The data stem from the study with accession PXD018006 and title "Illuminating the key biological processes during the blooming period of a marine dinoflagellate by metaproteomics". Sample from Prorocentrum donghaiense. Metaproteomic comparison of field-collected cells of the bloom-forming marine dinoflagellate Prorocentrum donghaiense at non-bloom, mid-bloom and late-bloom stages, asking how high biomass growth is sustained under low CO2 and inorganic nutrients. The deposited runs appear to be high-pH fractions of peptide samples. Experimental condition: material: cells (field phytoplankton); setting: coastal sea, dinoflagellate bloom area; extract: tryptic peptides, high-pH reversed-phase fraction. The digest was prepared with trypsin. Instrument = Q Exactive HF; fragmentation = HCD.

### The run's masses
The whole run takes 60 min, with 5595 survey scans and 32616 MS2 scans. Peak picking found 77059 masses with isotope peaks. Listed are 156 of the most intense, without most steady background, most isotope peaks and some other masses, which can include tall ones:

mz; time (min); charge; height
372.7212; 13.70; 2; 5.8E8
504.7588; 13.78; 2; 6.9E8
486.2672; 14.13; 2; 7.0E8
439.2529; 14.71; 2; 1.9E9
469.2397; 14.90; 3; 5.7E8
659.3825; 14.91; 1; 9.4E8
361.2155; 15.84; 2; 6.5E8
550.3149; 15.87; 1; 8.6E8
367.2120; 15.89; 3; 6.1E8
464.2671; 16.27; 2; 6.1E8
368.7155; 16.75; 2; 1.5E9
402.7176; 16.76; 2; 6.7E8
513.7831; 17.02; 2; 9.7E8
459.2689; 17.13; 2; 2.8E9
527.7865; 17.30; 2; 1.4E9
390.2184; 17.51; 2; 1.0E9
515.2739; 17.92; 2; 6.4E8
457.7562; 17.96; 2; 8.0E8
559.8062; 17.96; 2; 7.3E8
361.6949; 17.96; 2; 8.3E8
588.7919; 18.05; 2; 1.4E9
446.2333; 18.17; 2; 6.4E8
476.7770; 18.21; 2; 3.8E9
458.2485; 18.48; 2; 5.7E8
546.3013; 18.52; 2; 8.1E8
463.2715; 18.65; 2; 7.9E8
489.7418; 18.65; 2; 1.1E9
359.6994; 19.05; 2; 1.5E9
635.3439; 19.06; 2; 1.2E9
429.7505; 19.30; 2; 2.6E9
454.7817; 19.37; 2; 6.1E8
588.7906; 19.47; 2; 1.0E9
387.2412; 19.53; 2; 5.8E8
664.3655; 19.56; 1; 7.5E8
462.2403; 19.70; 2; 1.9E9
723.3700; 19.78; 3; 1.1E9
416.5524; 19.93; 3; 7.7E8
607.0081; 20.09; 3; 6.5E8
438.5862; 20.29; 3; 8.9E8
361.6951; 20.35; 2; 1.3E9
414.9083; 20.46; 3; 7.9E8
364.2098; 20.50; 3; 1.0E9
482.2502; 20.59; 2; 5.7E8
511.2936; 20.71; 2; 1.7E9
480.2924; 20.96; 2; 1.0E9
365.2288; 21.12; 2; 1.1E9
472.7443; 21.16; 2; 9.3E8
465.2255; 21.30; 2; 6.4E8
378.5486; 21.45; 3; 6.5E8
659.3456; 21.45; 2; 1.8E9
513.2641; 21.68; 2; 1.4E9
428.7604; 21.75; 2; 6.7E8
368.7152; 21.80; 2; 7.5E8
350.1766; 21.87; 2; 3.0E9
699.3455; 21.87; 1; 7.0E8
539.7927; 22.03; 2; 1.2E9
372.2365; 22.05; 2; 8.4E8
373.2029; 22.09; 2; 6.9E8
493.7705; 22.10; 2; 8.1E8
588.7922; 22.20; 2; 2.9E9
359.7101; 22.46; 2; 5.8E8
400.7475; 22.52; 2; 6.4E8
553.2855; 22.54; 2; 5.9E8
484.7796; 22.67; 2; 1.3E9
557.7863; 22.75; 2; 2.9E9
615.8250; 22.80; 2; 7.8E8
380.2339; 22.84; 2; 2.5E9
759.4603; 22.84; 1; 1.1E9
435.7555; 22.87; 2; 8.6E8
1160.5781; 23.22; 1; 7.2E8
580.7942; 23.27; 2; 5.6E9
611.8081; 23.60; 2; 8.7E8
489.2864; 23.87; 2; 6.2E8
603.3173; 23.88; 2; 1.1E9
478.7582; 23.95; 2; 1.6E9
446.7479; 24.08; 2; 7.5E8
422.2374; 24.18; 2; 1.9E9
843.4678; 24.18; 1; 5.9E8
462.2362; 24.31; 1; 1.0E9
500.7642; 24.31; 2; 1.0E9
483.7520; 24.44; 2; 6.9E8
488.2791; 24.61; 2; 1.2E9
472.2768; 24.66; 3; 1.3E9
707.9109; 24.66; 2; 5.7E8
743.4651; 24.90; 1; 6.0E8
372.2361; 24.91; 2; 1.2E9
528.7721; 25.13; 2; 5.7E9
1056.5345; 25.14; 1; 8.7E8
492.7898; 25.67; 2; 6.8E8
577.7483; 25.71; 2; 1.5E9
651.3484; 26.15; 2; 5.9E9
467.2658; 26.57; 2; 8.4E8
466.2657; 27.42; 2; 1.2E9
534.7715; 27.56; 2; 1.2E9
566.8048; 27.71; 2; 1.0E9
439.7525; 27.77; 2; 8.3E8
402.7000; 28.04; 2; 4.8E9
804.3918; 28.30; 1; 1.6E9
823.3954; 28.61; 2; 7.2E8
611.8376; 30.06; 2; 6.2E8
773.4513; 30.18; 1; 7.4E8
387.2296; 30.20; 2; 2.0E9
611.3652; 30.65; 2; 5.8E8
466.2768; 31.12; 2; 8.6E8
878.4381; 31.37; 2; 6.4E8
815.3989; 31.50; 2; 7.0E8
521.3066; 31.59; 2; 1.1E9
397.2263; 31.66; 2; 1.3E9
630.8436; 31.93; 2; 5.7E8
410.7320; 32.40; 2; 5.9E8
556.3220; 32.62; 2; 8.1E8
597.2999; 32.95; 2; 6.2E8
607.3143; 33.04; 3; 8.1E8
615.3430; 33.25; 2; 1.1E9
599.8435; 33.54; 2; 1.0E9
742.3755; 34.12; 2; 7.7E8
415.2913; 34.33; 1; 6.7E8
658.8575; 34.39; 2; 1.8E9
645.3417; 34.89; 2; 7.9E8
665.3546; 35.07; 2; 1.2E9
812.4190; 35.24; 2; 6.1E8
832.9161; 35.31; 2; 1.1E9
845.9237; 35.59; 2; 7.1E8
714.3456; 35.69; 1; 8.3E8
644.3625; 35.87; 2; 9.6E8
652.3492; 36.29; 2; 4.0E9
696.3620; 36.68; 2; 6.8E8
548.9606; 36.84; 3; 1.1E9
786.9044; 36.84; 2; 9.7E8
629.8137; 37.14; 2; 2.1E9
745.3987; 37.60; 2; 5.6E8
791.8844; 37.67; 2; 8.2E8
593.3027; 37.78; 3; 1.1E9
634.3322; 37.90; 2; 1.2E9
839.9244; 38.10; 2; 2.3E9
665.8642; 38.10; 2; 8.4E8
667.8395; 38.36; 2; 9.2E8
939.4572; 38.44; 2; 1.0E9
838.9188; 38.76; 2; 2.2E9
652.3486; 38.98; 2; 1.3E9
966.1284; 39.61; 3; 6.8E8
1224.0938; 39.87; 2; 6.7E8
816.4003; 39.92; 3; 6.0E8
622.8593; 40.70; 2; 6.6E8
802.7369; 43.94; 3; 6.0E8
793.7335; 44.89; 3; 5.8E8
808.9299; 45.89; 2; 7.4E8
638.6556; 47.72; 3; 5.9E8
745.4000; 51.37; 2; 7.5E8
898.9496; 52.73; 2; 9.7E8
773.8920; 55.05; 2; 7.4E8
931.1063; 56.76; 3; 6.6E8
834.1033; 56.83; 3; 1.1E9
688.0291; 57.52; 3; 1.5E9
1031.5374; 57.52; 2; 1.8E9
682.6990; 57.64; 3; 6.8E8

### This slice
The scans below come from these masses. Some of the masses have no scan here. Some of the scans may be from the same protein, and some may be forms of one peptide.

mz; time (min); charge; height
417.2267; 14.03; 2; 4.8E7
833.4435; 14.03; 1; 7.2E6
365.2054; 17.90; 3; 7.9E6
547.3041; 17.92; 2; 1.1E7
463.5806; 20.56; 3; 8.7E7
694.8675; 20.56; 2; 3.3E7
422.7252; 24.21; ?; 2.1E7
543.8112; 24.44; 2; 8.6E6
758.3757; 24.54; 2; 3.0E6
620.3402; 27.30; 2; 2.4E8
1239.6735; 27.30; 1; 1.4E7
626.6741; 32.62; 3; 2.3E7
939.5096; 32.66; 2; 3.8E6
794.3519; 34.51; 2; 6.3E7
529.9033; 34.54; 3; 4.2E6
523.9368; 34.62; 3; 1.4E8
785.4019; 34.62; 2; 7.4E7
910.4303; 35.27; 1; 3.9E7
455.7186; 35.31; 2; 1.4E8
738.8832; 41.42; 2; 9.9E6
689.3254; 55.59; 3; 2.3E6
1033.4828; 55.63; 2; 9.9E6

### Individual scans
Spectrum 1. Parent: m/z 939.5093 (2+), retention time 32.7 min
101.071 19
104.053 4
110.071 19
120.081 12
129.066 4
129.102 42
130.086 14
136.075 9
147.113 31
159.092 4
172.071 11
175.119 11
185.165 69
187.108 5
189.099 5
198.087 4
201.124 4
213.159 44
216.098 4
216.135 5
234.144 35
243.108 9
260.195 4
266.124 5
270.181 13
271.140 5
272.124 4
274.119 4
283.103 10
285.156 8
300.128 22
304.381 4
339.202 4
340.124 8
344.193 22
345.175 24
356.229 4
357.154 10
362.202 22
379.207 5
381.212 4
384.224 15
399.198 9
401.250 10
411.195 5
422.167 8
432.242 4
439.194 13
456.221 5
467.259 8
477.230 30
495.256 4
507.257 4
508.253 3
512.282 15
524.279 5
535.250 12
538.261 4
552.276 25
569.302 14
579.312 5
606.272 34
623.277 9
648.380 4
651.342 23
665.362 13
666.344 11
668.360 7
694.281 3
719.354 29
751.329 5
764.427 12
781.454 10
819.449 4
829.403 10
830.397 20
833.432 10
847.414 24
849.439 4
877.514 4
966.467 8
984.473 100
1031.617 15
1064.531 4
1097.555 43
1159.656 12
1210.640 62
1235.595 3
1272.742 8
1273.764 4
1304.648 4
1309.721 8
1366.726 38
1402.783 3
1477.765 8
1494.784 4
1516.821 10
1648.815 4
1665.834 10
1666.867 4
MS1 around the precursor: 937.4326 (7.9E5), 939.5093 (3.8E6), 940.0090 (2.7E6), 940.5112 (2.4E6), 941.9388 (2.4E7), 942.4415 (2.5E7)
Likeliest peptide: LVGNQGVLIHQIEDQSK (prob. 99%)
Protein: K Homology domain-containing protein (PCOR1329_LOCUS13459, A0ABN9QU85, Prorocentrum cordatum)
Interpreted peaks:
| m/z | ion |
|---|---|
| 101.07 | Imm-Q |
| 110.07 | Imm-H |
| 129.10 | y_1-H2O |
| 130.09 | y_1-NH3 |
| 147.11 | y_1 |
| 172.07 | internal GN |
| 185.17 | a_2 |
| 198.09 | internal QS-H2O |
| 213.16 | b_2 |
| 216.10 | internal QS |
| 216.14 | y_2-H2O |
| 234.14 | y_2 |
| 243.11 | internal NQ |
| 266.12 | internal HQ |
| 270.18 | b_3 |
| 271.14 | internal VGN |
| 285.16 | internal QGV |
| 300.13 | internal GNQ |
| 344.19 | y_3-H2O |
| 345.18 | y_3-NH3 |
| 356.23 | a_4 |
| 357.15 | internal GNQG |
| 362.20 | y_3 |
| 379.21 | internal IHQ |
| 384.22 | b_4 |
| 399.20 | internal VGNQ |
| 477.23 | y_4 |
| 495.26 | b_5-NH3 |
| 508.25 | internal HQIE |
| 512.28 | b_5 |
| 552.28 | b_6-NH3 |
| 569.30 | b_6 |
| 606.27 | y_5 |
| 651.34 | b_7-NH3 |
| 719.35 | y_6 |
| 764.43 | b_8-NH3 |
| 781.45 | b_8 |
| 829.40 | y_7-H2O |
| 833.43 | y_15^2+ |
| 847.41 | y_7 |
| 877.51 | b_9-NH3 |
| 966.47 | y_8-H2O |
| 984.47 | y_8 |
| 1097.56 | y_9 |
| 1159.66 | b_11 |
| 1210.64 | y_10 |
| 1272.74 | b_12 |
| 1309.72 | y_11 |
| 1366.73 | y_12 |
| 1477.77 | y_13-NH3 |
| 1494.78 | y_13 |
| 1516.82 | b_14 |
| 1648.82 | y_15-NH3 |

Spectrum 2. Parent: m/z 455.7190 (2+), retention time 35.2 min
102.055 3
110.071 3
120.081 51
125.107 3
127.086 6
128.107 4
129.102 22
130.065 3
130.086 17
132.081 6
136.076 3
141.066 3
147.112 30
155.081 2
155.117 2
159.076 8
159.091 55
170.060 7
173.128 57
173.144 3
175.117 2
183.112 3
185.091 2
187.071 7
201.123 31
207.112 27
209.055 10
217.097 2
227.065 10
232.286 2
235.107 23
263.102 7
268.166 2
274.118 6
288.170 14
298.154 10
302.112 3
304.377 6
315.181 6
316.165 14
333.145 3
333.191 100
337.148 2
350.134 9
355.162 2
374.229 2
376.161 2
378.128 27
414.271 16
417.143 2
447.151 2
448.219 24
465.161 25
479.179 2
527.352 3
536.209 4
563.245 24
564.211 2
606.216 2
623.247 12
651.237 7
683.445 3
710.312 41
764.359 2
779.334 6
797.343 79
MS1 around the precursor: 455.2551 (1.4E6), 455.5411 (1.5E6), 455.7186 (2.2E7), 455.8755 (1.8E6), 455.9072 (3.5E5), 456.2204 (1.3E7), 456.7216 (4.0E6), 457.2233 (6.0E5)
Likeliest peptide: ISFDDWK (prob. 99%)
Protein: Sugar phosphate transporter domain-containing protein (PCOR1329_LOCUS71544, A0ABN9WXN4, Prorocentrum cordatum)
Interpreted peaks:
| m/z | ion |
|---|---|
| 120.08 | Imm-F |
| 129.10 | y_1-H2O |
| 130.09 | y_1-NH3 |
| 147.11 | y_1 |
| 159.09 | Imm-W |
| 173.13 | a_2 |
| 183.11 | b_2-H2O |
| 201.12 | b_2 |
| 207.11 | internal SF-CO |
| 217.10 | internal SF-H2O |
| 235.11 | internal SF |
| 263.10 | internal FD |
| 274.12 | internal DW-CO |
| 302.11 | internal DW |
| 315.18 | y_2-H2O |
| 316.17 | y_2-NH3 |
| 333.19 | y_2 |
| 350.13 | internal SFD |
| 378.13 | internal FDD |
| 448.22 | y_3 |
| 465.16 | internal SFDD |
| 563.25 | y_4 |
| 564.21 | internal FDDW |
| 710.31 | y_5 |
| 779.33 | y_6-H2O |
| 797.34 | y_6 |

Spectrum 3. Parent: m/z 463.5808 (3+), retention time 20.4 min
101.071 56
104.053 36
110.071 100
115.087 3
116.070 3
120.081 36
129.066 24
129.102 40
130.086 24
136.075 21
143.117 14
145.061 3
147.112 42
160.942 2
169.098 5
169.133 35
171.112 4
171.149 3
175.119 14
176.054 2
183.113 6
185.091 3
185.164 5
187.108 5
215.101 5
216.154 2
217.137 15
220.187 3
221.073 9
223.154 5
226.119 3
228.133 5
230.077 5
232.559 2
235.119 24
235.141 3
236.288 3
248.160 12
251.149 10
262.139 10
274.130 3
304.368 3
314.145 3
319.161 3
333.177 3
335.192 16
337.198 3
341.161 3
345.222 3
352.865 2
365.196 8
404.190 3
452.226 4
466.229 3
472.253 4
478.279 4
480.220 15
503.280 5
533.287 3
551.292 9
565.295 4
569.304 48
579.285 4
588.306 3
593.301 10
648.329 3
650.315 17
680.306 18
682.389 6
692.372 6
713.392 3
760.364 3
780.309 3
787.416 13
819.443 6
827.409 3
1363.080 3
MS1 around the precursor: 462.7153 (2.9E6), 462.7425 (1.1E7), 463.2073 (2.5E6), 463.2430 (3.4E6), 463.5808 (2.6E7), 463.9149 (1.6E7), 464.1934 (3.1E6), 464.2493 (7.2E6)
Likeliest peptide: GAVDGGLHIPHSTK (prob. 99%)
Protein: Large ribosomal subunit protein uL18 C-terminal eukaryotes domain-containing protein (PCOR1329_LOCUS61581, A0ABN9VVD0, Prorocentrum cordatum)
Interpreted peaks:
| m/z | ion |
|---|---|
| 101.07 | a_2 |
| 110.07 | Imm-H |
| 116.07 | y_2-NH3^2+ |
| 129.07 | b_2 |
| 129.10 | y_1-H2O |
| 130.09 | y_1-NH3 |
| 143.12 | internal AV-CO |
| 147.11 | y_1 |
| 171.11 | internal AV |
| 187.11 | internal VD-CO |
| 215.10 | internal VD |
| 223.15 | internal LH-CO |
| 228.13 | b_3 |
| 230.08 | internal DGG |
| 235.12 | internal PH |
| 248.16 | y_2 |
| 251.15 | internal LH |
| 335.19 | y_3 |
| 365.20 | internal GGLH |
| 472.25 | y_4 |
| 551.29 | y_5-H2O |
| 569.30 | y_5 |
| 682.39 | y_6 |
| 819.44 | y_7 |

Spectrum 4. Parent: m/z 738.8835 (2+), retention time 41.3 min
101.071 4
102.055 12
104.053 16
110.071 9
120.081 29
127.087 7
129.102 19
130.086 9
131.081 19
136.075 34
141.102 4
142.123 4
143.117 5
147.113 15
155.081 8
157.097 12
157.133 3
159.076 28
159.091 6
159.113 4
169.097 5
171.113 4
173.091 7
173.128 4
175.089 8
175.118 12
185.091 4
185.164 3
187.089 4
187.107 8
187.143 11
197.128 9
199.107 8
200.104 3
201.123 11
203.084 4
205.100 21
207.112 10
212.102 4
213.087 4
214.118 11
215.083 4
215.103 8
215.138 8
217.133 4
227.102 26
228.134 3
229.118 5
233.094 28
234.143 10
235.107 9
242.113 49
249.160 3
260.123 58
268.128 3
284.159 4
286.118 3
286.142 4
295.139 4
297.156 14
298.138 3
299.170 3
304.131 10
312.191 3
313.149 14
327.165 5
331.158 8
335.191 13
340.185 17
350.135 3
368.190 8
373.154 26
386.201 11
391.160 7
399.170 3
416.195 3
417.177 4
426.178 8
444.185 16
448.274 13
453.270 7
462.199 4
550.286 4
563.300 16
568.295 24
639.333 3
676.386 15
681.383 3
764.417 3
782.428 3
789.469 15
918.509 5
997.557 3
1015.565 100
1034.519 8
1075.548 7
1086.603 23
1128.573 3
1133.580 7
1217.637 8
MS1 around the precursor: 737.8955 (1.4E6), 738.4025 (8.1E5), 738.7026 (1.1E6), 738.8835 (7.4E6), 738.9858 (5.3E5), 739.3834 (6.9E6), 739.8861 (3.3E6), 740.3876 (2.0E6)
Likeliest peptide: SATMAPEILDLTSK (prob. 99%)
Protein: RNA helicase (PCOR1329_LOCUS36943, A0ABN9TB50, Prorocentrum cordatum)
Interpreted peaks:
| m/z | ion |
|---|---|
| 102.06 | Imm-E |
| 104.05 | Imm-M |
| 129.10 | y_1-H2O |
| 130.09 | y_1-NH3 |
| 131.08 | a_2 |
| 141.10 | internal AP-CO |
| 147.11 | y_1 |
| 155.08 | internal AT-H2O |
| 159.08 | b_2 |
| 169.10 | internal AP |
| 173.09 | internal AT |
| 175.09 | internal MA-CO |
| 187.14 | internal LT-CO |
| 197.13 | internal LT-H2O |
| 199.11 | internal PE-CO |
| 201.12 | internal LD-CO |
| 203.08 | internal MA |
| 205.10 | internal TM-CO |
| 215.08 | internal TM-H2O |
| 215.14 | internal LT |
| 227.10 | internal PE |
| 229.12 | internal LD |
| 233.09 | internal TM |
| 234.14 | y_2 |
| 242.11 | b_3-H2O |
| 260.12 | b_3 |
| 298.14 | internal APE |
| 304.13 | internal ATM |
| 335.19 | y_3 |
| 340.19 | internal PEI |
| 373.15 | b_4-H2O |
| 391.16 | b_4 |
| 444.19 | b_5-H2O |
| 448.27 | y_4 |
| 453.27 | internal PEIL |
| 462.20 | b_5 |
| 563.30 | y_5 |
| 568.30 | internal PEILD |
| 676.39 | y_6 |
| 681.38 | internal PEILDL |
| 789.47 | y_7 |
| 918.51 | y_8 |
| 997.56 | y_9-H2O |
| 1015.57 | y_9 |
| 1086.60 | y_10 |
| 1217.64 | y_11 |

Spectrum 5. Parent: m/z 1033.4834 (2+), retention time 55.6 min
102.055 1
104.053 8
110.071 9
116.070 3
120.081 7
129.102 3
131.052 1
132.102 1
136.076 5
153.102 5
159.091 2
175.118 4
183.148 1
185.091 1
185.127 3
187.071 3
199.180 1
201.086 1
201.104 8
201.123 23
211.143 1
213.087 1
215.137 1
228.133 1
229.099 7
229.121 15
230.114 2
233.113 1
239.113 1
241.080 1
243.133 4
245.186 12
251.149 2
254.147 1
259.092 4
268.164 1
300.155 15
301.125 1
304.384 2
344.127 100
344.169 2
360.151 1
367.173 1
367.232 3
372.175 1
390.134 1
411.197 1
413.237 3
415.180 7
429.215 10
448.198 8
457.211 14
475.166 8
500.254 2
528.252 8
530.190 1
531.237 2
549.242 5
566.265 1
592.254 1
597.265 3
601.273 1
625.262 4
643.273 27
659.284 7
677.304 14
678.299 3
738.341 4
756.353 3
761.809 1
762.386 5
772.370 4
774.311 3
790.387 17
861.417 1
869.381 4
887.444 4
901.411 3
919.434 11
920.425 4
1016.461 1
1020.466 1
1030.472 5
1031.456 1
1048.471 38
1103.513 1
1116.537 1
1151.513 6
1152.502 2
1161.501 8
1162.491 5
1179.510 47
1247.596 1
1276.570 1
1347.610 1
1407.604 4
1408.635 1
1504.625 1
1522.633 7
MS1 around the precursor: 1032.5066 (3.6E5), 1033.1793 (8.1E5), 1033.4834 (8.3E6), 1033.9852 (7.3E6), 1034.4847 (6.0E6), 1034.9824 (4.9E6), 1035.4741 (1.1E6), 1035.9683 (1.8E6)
Likeliest peptide: FYHTQIEEMPMDIADLI (prob. 99%)
Protein: a variant or close relative of RNA helicase (PCOR1329_LOCUS36943, A0ABN9TB50, Prorocentrum cordatum)
Interpreted peaks:
| m/z | ion |
|---|---|
| 102.06 | Imm-E |
| 104.05 | Imm-M |
| 110.07 | Imm-H |
| 120.08 | Imm-F |
| 132.10 | y_1 |
| 136.08 | Imm-Y |
| 245.19 | y_2 |
| 300.16 | internal DIA |
| 344.13 | internal PMD |
| 367.17 | internal HTQ |
| 372.18 | internal IEE |
| 390.13 | internal EEM |
| 413.24 | y_4-H2O |
| 415.18 | internal DIAD |
| 448.20 | b_3 |
| 457.21 | internal PMDI |
| 475.17 | internal MPMD |
| 528.25 | internal PMDIA |
| 531.24 | b_4-H2O |
| 549.24 | b_4 |
| 643.27 | internal PMDIAD |
| 677.30 | b_5 |
| 772.37 | b_6-H2O |
| 790.39 | b_6 |
| 887.44 | y_8 |
| 901.41 | b_7-H2O |
| 919.43 | b_7 |
| 1030.47 | b_8-H2O |
| 1048.47 | b_8 |
| 1151.51 | a_9 |
| 1161.50 | b_9-H2O |
| 1162.49 | b_9-NH3 |
| 1179.51 | b_9 |
| 1276.57 | b_10 |
| 1407.60 | b_11 |
| 1504.63 | b_12-H2O |
| 1522.63 | b_12 |

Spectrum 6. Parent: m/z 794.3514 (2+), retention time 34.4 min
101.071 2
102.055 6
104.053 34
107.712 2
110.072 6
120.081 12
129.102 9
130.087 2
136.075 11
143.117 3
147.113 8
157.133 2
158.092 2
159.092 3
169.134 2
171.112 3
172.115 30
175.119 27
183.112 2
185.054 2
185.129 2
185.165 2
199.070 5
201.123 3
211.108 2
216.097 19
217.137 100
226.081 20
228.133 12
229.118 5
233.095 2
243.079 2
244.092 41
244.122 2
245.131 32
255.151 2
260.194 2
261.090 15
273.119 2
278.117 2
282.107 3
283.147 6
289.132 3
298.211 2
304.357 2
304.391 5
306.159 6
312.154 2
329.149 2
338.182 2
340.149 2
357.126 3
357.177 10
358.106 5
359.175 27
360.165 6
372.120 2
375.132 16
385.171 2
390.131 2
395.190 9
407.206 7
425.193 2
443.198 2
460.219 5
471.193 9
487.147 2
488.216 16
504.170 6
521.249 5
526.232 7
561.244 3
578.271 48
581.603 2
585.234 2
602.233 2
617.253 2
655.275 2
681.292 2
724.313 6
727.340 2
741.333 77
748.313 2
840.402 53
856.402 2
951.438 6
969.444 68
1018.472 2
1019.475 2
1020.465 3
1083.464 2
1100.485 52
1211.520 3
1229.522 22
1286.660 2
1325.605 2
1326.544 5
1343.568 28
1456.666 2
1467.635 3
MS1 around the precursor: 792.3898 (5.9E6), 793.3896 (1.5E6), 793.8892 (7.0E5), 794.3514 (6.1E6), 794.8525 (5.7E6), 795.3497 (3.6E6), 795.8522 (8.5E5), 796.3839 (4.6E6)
Likeliest peptide: MLNEMEVYGNTMR (prob. 99%)
Protein: PA domain-containing protein (PCOR1329_LOCUS52410, A0ABN9UXA6, Prorocentrum cordatum)
Interpreted peaks:
| m/z | ion |
|---|---|
| 102.06 | Imm-E |
| 104.05 | Imm-M |
| 136.08 | Imm-Y |
| 158.09 | y_1-NH3 |
| 175.12 | y_1 |
| 201.12 | internal EV-CO |
| 211.11 | internal EV-H2O |
| 216.10 | internal NT |
| 217.14 | a_2 |
| 226.08 | internal NE-H2O |
| 228.13 | internal LN |
| 229.12 | internal EV |
| 233.10 | internal TM |
| 243.08 | internal EM-H2O |
| 244.09 | internal NE |
| 245.13 | b_2 |
| 261.09 | internal EM |
| 273.12 | internal GNT |
| 289.13 | y_2-NH3 |
| 306.16 | y_2 |
| 357.18 | internal LNE |
| 359.18 | b_3 |
| 372.12 | internal EME-H2O |
| 375.13 | internal NEM |
| 390.13 | internal EME |
| 407.21 | y_3 |
| 460.22 | a_4 |
| 471.19 | b_4-NH3 |
| 488.22 | b_4 |
| 521.25 | y_4 |
| 561.24 | y_5-NH3 |
| 578.27 | y_5 |
| 602.23 | b_5-NH3 |
| 724.31 | y_6-NH3 |
| 741.33 | y_6 |
| 840.40 | y_7 |
| 951.44 | y_8-H2O |
| 969.44 | y_8 |
| 1083.46 | y_9-NH3 |
| 1100.49 | y_9 |
| 1211.52 | y_10-H2O |
| 1229.52 | y_10 |
| 1326.54 | y_11-NH3 |
| 1343.57 | y_11 |

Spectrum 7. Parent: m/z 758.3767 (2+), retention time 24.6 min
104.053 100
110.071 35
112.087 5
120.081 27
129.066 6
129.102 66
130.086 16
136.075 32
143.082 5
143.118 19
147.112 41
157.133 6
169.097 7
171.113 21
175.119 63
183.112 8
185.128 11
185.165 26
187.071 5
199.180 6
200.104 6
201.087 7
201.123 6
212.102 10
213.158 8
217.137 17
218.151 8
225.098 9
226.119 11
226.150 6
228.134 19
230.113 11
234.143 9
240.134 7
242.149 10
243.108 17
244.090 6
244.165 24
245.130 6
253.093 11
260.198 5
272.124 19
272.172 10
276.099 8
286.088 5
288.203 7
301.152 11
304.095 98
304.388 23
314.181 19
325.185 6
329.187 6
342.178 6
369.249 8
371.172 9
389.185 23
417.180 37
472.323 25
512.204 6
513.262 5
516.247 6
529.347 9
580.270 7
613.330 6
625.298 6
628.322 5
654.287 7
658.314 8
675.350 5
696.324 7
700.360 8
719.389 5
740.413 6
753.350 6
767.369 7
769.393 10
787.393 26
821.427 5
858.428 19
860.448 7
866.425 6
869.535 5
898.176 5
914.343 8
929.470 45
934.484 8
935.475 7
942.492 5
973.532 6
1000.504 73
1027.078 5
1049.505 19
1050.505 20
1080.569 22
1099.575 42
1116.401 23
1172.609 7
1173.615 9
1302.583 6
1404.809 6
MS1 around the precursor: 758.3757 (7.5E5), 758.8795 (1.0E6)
Likeliest peptide: GDMIVAAASSHELSK (prob. 99%)
Protein: a variant or close relative of Large ribosomal subunit protein uL18 C-terminal eukaryotes domain-containing protein (PCOR1329_LOCUS61581, A0ABN9VVD0, Prorocentrum cordatum)
Interpreted peaks:
| m/z | ion |
|---|---|
| 104.05 | Imm-M |
| 110.07 | Imm-H |
| 129.10 | y_1-H2O |
| 130.09 | y_1-NH3 |
| 147.11 | y_1 |
| 212.10 | internal AAS-H2O |
| 230.11 | internal AAS |
| 234.14 | y_2 |
| 242.15 | internal VAA |
| 276.10 | a_3 |
| 286.09 | b_3-H2O |
| 301.15 | internal AAAS |
| 304.10 | b_3 |
| 389.19 | a_4 |
| 417.18 | b_4 |
| 516.25 | b_5 |
| 613.33 | y_5 |
| 700.36 | y_6 |
| 787.39 | y_7 |
| 858.43 | y_8 |
| 929.47 | y_9 |
| 1000.50 | y_10 |
| 1099.58 | y_11 |

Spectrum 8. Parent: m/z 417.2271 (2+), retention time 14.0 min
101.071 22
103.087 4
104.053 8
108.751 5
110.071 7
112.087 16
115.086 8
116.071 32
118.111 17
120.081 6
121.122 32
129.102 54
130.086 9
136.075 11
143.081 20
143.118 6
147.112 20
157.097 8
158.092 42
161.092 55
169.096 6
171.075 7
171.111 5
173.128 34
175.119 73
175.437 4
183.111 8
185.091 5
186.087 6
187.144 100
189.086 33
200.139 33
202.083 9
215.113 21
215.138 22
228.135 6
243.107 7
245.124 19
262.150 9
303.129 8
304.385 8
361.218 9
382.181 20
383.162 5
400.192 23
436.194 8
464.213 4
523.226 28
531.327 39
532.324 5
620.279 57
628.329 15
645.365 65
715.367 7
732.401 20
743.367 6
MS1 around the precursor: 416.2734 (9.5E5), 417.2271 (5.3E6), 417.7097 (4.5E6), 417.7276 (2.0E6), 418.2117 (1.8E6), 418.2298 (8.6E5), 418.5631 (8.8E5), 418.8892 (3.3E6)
Likeliest peptide: TSNIGVSR (prob. 99%)
Protein: PA domain-containing protein (PCOR1329_LOCUS52410, A0ABN9UXA6, Prorocentrum cordatum)
Interpreted peaks:
| m/z | ion |
|---|---|
| 112.09 | Imm-R-NH3 |
| 158.09 | y_1-NH3 |
| 161.09 | a_2 |
| 171.08 | b_2-H2O |
| 175.12 | y_1 |
| 189.09 | b_2 |
| 245.12 | y_2-NH3 |
| 262.15 | y_2 |
| 303.13 | b_3 |
| 361.22 | y_3 |
| 531.33 | y_5 |
| 645.37 | y_6 |
| 715.37 | y_7-NH3 |
| 732.40 | y_7 |

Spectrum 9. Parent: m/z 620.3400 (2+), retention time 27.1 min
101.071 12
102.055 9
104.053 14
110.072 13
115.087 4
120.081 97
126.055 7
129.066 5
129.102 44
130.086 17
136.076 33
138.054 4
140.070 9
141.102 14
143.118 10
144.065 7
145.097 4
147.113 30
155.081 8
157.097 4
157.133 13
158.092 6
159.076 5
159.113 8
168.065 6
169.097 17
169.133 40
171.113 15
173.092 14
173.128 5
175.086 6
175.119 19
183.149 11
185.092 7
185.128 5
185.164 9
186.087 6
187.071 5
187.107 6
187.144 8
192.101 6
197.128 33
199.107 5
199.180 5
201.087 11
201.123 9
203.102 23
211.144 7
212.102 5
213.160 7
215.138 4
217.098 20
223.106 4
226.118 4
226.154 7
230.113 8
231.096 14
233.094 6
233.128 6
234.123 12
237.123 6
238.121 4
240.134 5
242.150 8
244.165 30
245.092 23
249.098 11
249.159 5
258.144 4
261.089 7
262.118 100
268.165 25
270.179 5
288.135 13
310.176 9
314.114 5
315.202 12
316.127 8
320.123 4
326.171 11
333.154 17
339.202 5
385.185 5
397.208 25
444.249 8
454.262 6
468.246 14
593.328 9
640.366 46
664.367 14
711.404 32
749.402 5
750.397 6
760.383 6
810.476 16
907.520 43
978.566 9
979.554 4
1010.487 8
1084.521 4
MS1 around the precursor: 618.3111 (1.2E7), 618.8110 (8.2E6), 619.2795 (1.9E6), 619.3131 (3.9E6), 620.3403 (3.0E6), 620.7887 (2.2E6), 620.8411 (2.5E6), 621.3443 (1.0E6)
Likeliest peptide: FNAPVAPVEAPK (prob. 99%)
Protein: RING-type domain-containing protein (PCOR1329_LOCUS72105, A0ABN9WZT0, Prorocentrum cordatum)
Interpreted peaks:
| m/z | ion |
|---|---|
| 102.06 | Imm-E |
| 120.08 | Imm-F |
| 129.10 | y_1-H2O |
| 130.09 | y_1-NH3 |
| 147.11 | y_1 |
| 226.15 | y_2-H2O |
| 234.12 | a_2 |
| 244.17 | y_2 |
| 245.09 | b_2-NH3 |
| 262.12 | b_2 |
| 268.17 | internal APV |
| 315.20 | y_3 |
| 316.13 | b_3-NH3 |
| 326.17 | internal PVE |
| 333.15 | b_3 |
| 339.20 | internal APVA |
| 397.21 | internal APVE |
| 444.25 | y_4 |
| 454.26 | y_9^2+ |
| 593.33 | internal PVAPVE |
| 640.37 | y_6 |
| 711.40 | y_7 |
| 810.48 | y_8 |
| 907.52 | y_9 |
| 978.57 | y_10 |

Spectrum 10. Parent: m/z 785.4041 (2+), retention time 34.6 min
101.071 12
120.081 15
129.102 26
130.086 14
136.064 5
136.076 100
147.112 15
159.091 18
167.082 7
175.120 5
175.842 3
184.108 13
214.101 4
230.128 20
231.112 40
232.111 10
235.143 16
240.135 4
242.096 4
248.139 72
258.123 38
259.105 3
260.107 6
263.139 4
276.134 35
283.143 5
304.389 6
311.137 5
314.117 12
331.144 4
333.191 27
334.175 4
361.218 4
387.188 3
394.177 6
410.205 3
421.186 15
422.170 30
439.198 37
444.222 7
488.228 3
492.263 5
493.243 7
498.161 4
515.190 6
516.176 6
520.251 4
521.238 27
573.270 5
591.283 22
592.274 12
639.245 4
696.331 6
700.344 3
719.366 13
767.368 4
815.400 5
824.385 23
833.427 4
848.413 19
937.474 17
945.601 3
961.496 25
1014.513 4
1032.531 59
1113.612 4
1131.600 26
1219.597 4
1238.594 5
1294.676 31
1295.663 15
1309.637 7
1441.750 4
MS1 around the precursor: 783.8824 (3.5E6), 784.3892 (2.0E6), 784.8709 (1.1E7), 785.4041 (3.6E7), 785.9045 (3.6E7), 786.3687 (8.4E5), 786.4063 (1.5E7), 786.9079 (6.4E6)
Likeliest peptide: QFYVAIEKEEWK (prob. 99%)
Protein: RNA helicase (PCOR1329_LOCUS36943, A0ABN9TB50, Prorocentrum cordatum)
Interpreted peaks:
| m/z | ion |
|---|---|
| 101.07 | a_1 |
| 120.08 | Imm-F |
| 129.10 | y_1-H2O |
| 130.09 | y_1-NH3 |
| 136.08 | Imm-Y |
| 147.11 | y_1 |
| 159.09 | Imm-W |
| 235.14 | internal YV-CO |
| 248.14 | a_2 |
| 258.12 | b_2-H2O |
| 259.11 | b_2-NH3 |
| 263.14 | internal YV |
| 276.13 | b_2 |
| 283.14 | internal FY-CO |
| 311.14 | internal FY |
| 333.19 | y_2 |
| 334.18 | internal YVA |
| 387.19 | internal EKE |
| 410.21 | internal FYV |
| 421.19 | b_3-H2O |
| 422.17 | b_3-NH3 |
| 439.20 | b_3 |
| 444.22 | y_3-H2O |
| 520.25 | b_4-H2O |
| 521.24 | b_4-NH3 |
| 573.27 | y_4-H2O |
| 591.28 | y_4 |
| 592.27 | b_5-NH3 |
| 719.37 | y_5 |
| 833.43 | b_7-H2O |
| 848.41 | y_6 |
| 961.50 | y_7 |
| 1014.51 | y_8-H2O |
| 1032.53 | y_8 |
| 1131.60 | y_9 |
| 1219.60 | b_10-H2O |
| 1294.68 | y_10 |
| 1441.75 | y_11 |

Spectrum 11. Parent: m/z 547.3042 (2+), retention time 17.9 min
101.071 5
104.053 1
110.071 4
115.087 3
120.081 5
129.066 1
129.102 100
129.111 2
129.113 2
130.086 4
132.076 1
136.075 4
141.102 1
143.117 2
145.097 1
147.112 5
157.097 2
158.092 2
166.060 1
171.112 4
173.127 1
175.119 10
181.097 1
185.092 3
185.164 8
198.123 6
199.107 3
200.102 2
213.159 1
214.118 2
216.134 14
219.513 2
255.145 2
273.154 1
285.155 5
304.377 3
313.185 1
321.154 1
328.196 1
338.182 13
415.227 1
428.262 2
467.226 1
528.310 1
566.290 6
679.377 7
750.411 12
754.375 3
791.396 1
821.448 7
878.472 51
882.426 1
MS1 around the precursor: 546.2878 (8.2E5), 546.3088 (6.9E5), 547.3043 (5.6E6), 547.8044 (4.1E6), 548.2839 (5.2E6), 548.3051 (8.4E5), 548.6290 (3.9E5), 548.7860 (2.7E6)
Likeliest peptide: SKGAAIVEYR (prob. 99%)
Protein: RRM domain-containing protein (PCOR1329_LOCUS35306, A0ABN9T443, Prorocentrum cordatum)
Interpreted peaks:
| m/z | ion |
|---|---|
| 101.07 | internal GA-CO |
| 129.07 | internal GA |
| 129.11 | Imm-R |
| 136.08 | Imm-Y |
| 158.09 | y_1-NH3 |
| 175.12 | y_1 |
| 185.16 | internal IV-CO |
| 198.12 | b_2-H2O |
| 199.11 | b_2-NH3 |
| 200.10 | internal GAA |
| 213.16 | internal IV |
| 216.13 | b_2 |
| 255.15 | b_3-H2O |
| 273.15 | b_3 |
| 313.19 | internal GAAI |
| 321.15 | y_2-NH3 |
| 328.20 | internal KGAA |
| 338.18 | y_2 |
| 415.23 | b_5 |
| 467.23 | y_3 |
| 528.31 | b_6 |
| 566.29 | y_4 |
| 679.38 | y_5 |
| 750.41 | y_6 |
| 821.45 | y_7 |
| 878.47 | y_8 |

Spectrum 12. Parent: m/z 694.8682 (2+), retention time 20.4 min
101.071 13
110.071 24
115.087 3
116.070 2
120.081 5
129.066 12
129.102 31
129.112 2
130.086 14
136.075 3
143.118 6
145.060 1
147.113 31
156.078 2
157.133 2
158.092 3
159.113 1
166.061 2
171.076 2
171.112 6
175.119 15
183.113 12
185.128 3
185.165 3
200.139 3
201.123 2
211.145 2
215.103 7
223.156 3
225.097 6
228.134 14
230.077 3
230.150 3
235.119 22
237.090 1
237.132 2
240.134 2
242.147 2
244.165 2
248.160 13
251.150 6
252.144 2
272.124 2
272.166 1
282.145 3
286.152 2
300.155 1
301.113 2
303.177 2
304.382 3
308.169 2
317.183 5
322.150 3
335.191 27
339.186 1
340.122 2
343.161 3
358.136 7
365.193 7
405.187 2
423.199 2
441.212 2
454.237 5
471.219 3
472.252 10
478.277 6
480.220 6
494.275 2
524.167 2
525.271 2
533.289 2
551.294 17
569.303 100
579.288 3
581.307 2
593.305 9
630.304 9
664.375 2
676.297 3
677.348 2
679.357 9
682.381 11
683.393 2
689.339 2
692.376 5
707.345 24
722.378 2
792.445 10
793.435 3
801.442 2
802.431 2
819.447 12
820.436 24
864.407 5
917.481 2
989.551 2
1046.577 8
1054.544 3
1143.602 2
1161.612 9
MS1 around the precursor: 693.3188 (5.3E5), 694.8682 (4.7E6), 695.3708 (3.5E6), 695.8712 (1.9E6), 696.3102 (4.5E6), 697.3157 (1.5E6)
The same neutral mass as scan 3, in a different charge state and at about the same time. Recurring here: scan 3's b_3, y_1, y_2, y_3, y_4, y_5, y_6 and y_7.
Likeliest peptide: GAVDGGLHIPHSTK (prob. 99%)
Protein: Large ribosomal subunit protein uL18 C-terminal eukaryotes domain-containing protein (PCOR1329_LOCUS61581, A0ABN9VVD0, Prorocentrum cordatum)
Interpreted peaks:
| m/z | ion |
|---|---|
| 101.07 | a_2 |
| 110.07 | Imm-H |
| 129.07 | b_2 |
| 129.10 | y_1-H2O |
| 130.09 | y_1-NH3 |
| 143.12 | internal AV-CO |
| 147.11 | y_1 |
| 171.11 | internal AV |
| 200.14 | a_3 |
| 211.15 | internal IP |
| 215.10 | internal VD |
| 223.16 | internal LH-CO |
| 225.10 | internal HS |
| 228.13 | b_3 |
| 230.08 | internal DGG |
| 230.15 | y_2-H2O |
| 235.12 | internal PH |
| 248.16 | y_2 |
| 251.15 | internal LH |
| 272.12 | internal VDG |
| 308.17 | internal GLH |
| 317.18 | y_3-H2O |
| 322.15 | internal PHS |
| 335.19 | y_3 |
| 343.16 | b_4 |
| 365.19 | internal GGLH |
| 423.20 | internal PHST |
| 454.24 | y_4-H2O |
| 472.25 | y_4 |
| 551.29 | y_5-H2O |
| 569.30 | y_5 |
| 581.31 | y_11^2+ |
| 664.38 | y_6-H2O |
| 682.38 | y_6 |
| 689.34 | b_8-H2O |
| 707.35 | b_8 |
| 801.44 | y_7-H2O |
| 819.45 | y_7 |
| 820.44 | b_9 |
| 917.48 | b_10 |
| 989.55 | y_9 |
| 1046.58 | y_10 |
| 1054.54 | b_11 |
| 1143.60 | y_11-H2O |
| 1161.61 | y_11 |

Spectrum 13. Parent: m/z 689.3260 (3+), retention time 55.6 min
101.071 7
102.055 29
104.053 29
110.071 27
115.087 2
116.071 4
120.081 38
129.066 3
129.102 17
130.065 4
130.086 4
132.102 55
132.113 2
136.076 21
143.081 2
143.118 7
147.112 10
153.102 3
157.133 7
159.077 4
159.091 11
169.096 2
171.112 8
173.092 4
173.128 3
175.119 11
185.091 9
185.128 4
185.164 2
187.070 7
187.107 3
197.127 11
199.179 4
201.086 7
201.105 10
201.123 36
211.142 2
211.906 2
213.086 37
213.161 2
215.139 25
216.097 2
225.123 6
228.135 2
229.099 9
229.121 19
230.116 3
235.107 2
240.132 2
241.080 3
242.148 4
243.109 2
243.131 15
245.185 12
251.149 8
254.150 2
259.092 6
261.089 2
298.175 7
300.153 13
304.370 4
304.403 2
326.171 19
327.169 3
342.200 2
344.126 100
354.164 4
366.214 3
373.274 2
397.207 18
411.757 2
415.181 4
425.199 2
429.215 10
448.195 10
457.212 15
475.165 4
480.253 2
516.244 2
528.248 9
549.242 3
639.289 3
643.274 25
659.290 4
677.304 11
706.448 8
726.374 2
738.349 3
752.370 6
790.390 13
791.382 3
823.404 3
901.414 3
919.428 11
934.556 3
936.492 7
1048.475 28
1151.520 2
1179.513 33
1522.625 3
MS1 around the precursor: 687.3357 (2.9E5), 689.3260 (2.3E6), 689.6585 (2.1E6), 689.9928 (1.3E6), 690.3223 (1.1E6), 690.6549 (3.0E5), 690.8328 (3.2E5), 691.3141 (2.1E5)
The same neutral mass as scan 5, at another charge and at about the same time. Shared peaks include that scan's b_5, b_6, b_7, b_8, b_9, b_12, y_1 and y_2.
Likeliest peptide: FYHTQIEEMPMDIADLI (prob. 99%)
Protein: a variant or close relative of RNA helicase (PCOR1329_LOCUS36943, A0ABN9TB50, Prorocentrum cordatum)
Interpreted peaks:
| m/z | ion |
|---|---|
| 101.07 | Imm-Q |
| 102.06 | Imm-E |
| 104.05 | Imm-M |
| 110.07 | Imm-H |
| 120.08 | Imm-F |
| 132.10 | y_1 |
| 136.08 | Imm-Y |
| 245.19 | y_2 |
| 300.15 | internal DIA |
| 342.20 | y_3-H2O |
| 344.13 | internal PMD |
| 415.18 | internal DIAD |
| 448.20 | b_3 |
| 457.21 | internal PMDI |
| 475.17 | internal MPMD |
| 480.25 | internal HTQI |
| 528.25 | internal PMDIA |
| 549.24 | b_4 |
| 643.27 | internal PMDIAD |
| 659.29 | b_5-H2O |
| 677.30 | b_5 |
| 790.39 | b_6 |
| 901.41 | b_7-H2O |
| 919.43 | b_7 |
| 1048.48 | b_8 |
| 1151.52 | a_9 |
| 1179.51 | b_9 |
| 1522.63 | b_12 |

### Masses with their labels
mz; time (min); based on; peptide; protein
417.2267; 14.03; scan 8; TSNIGVSR; PA domain-containing protein (A0ABN9UXA6)
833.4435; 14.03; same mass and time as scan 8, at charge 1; TSNIGVSR; PA domain-containing protein (A0ABN9UXA6)
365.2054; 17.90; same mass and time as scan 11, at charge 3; SKGAAIVEYR; RRM domain-containing protein (A0ABN9T443)
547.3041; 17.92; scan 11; SKGAAIVEYR; RRM domain-containing protein (A0ABN9T443)
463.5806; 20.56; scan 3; GAVDGGLHIPHSTK; Large ribosomal subunit protein uL18 C-terminal eukaryotes domain-containing protein (A0ABN9VVD0)
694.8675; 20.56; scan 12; GAVDGGLHIPHSTK; Large ribosomal subunit protein uL18 C-terminal eukaryotes domain-containing protein (A0ABN9VVD0)
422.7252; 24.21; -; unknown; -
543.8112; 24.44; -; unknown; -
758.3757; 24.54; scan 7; GDMIVAAASSHELSK; a variant or close relative of Large ribosomal subunit protein uL18 C-terminal eukaryotes domain-containing protein (A0ABN9VVD0)
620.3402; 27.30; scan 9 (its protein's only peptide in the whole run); FNAPVAPVEAPK; RING-type domain-containing protein (A0ABN9WZT0) (rests on one peptide)
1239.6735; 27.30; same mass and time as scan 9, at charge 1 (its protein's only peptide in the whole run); FNAPVAPVEAPK; RING-type domain-containing protein (A0ABN9WZT0) (rests on one peptide)
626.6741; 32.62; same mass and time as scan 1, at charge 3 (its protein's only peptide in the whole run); LVGNQGVLIHQIEDQSK; K Homology domain-containing protein (A0ABN9QU85) (rests on one peptide)
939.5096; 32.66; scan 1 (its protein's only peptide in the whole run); LVGNQGVLIHQIEDQSK; K Homology domain-containing protein (A0ABN9QU85) (rests on one peptide)
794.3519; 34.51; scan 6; MLNEMEVYGNTMR; PA domain-containing protein (A0ABN9UXA6)
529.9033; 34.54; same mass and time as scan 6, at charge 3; MLNEMEVYGNTMR; PA domain-containing protein (A0ABN9UXA6)
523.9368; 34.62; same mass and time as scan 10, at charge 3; QFYVAIEKEEWK; RNA helicase (A0ABN9TB50)
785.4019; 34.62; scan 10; QFYVAIEKEEWK; RNA helicase (A0ABN9TB50)
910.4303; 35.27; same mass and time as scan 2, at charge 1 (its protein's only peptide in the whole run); ISFDDWK; Sugar phosphate transporter domain-containing protein (A0ABN9WXN4) (rests on one peptide)
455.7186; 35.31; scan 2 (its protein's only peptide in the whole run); ISFDDWK; Sugar phosphate transporter domain-containing protein (A0ABN9WXN4) (rests on one peptide)
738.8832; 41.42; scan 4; SATMAPEILDLTSK; RNA helicase (A0ABN9TB50)
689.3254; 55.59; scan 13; FYHTQIEEMPMDIADLI; a variant or close relative of RNA helicase (A0ABN9TB50)
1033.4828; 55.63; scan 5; FYHTQIEEMPMDIADLI; a variant or close relative of RNA helicase (A0ABN9TB50)

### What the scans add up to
- Scans 3, 7 and 12: 2 peptides of Large ribosomal subunit protein uL18 C-terminal eukaryotes domain-containing protein (PCOR1329_LOCUS61581, A0ABN9VVD0, Prorocentrum cordatum) or of its close relatives.
- Scans 4, 5, 10 and 13: 3 peptides of RNA helicase (PCOR1329_LOCUS36943, A0ABN9TB50, Prorocentrum cordatum) or of its close relatives.
- Scans 6 and 8: 2 peptides of PA domain-containing protein (PCOR1329_LOCUS52410, A0ABN9UXA6, Prorocentrum cordatum). These scans cover residues 219-226 and 316-328 of its 384 residues.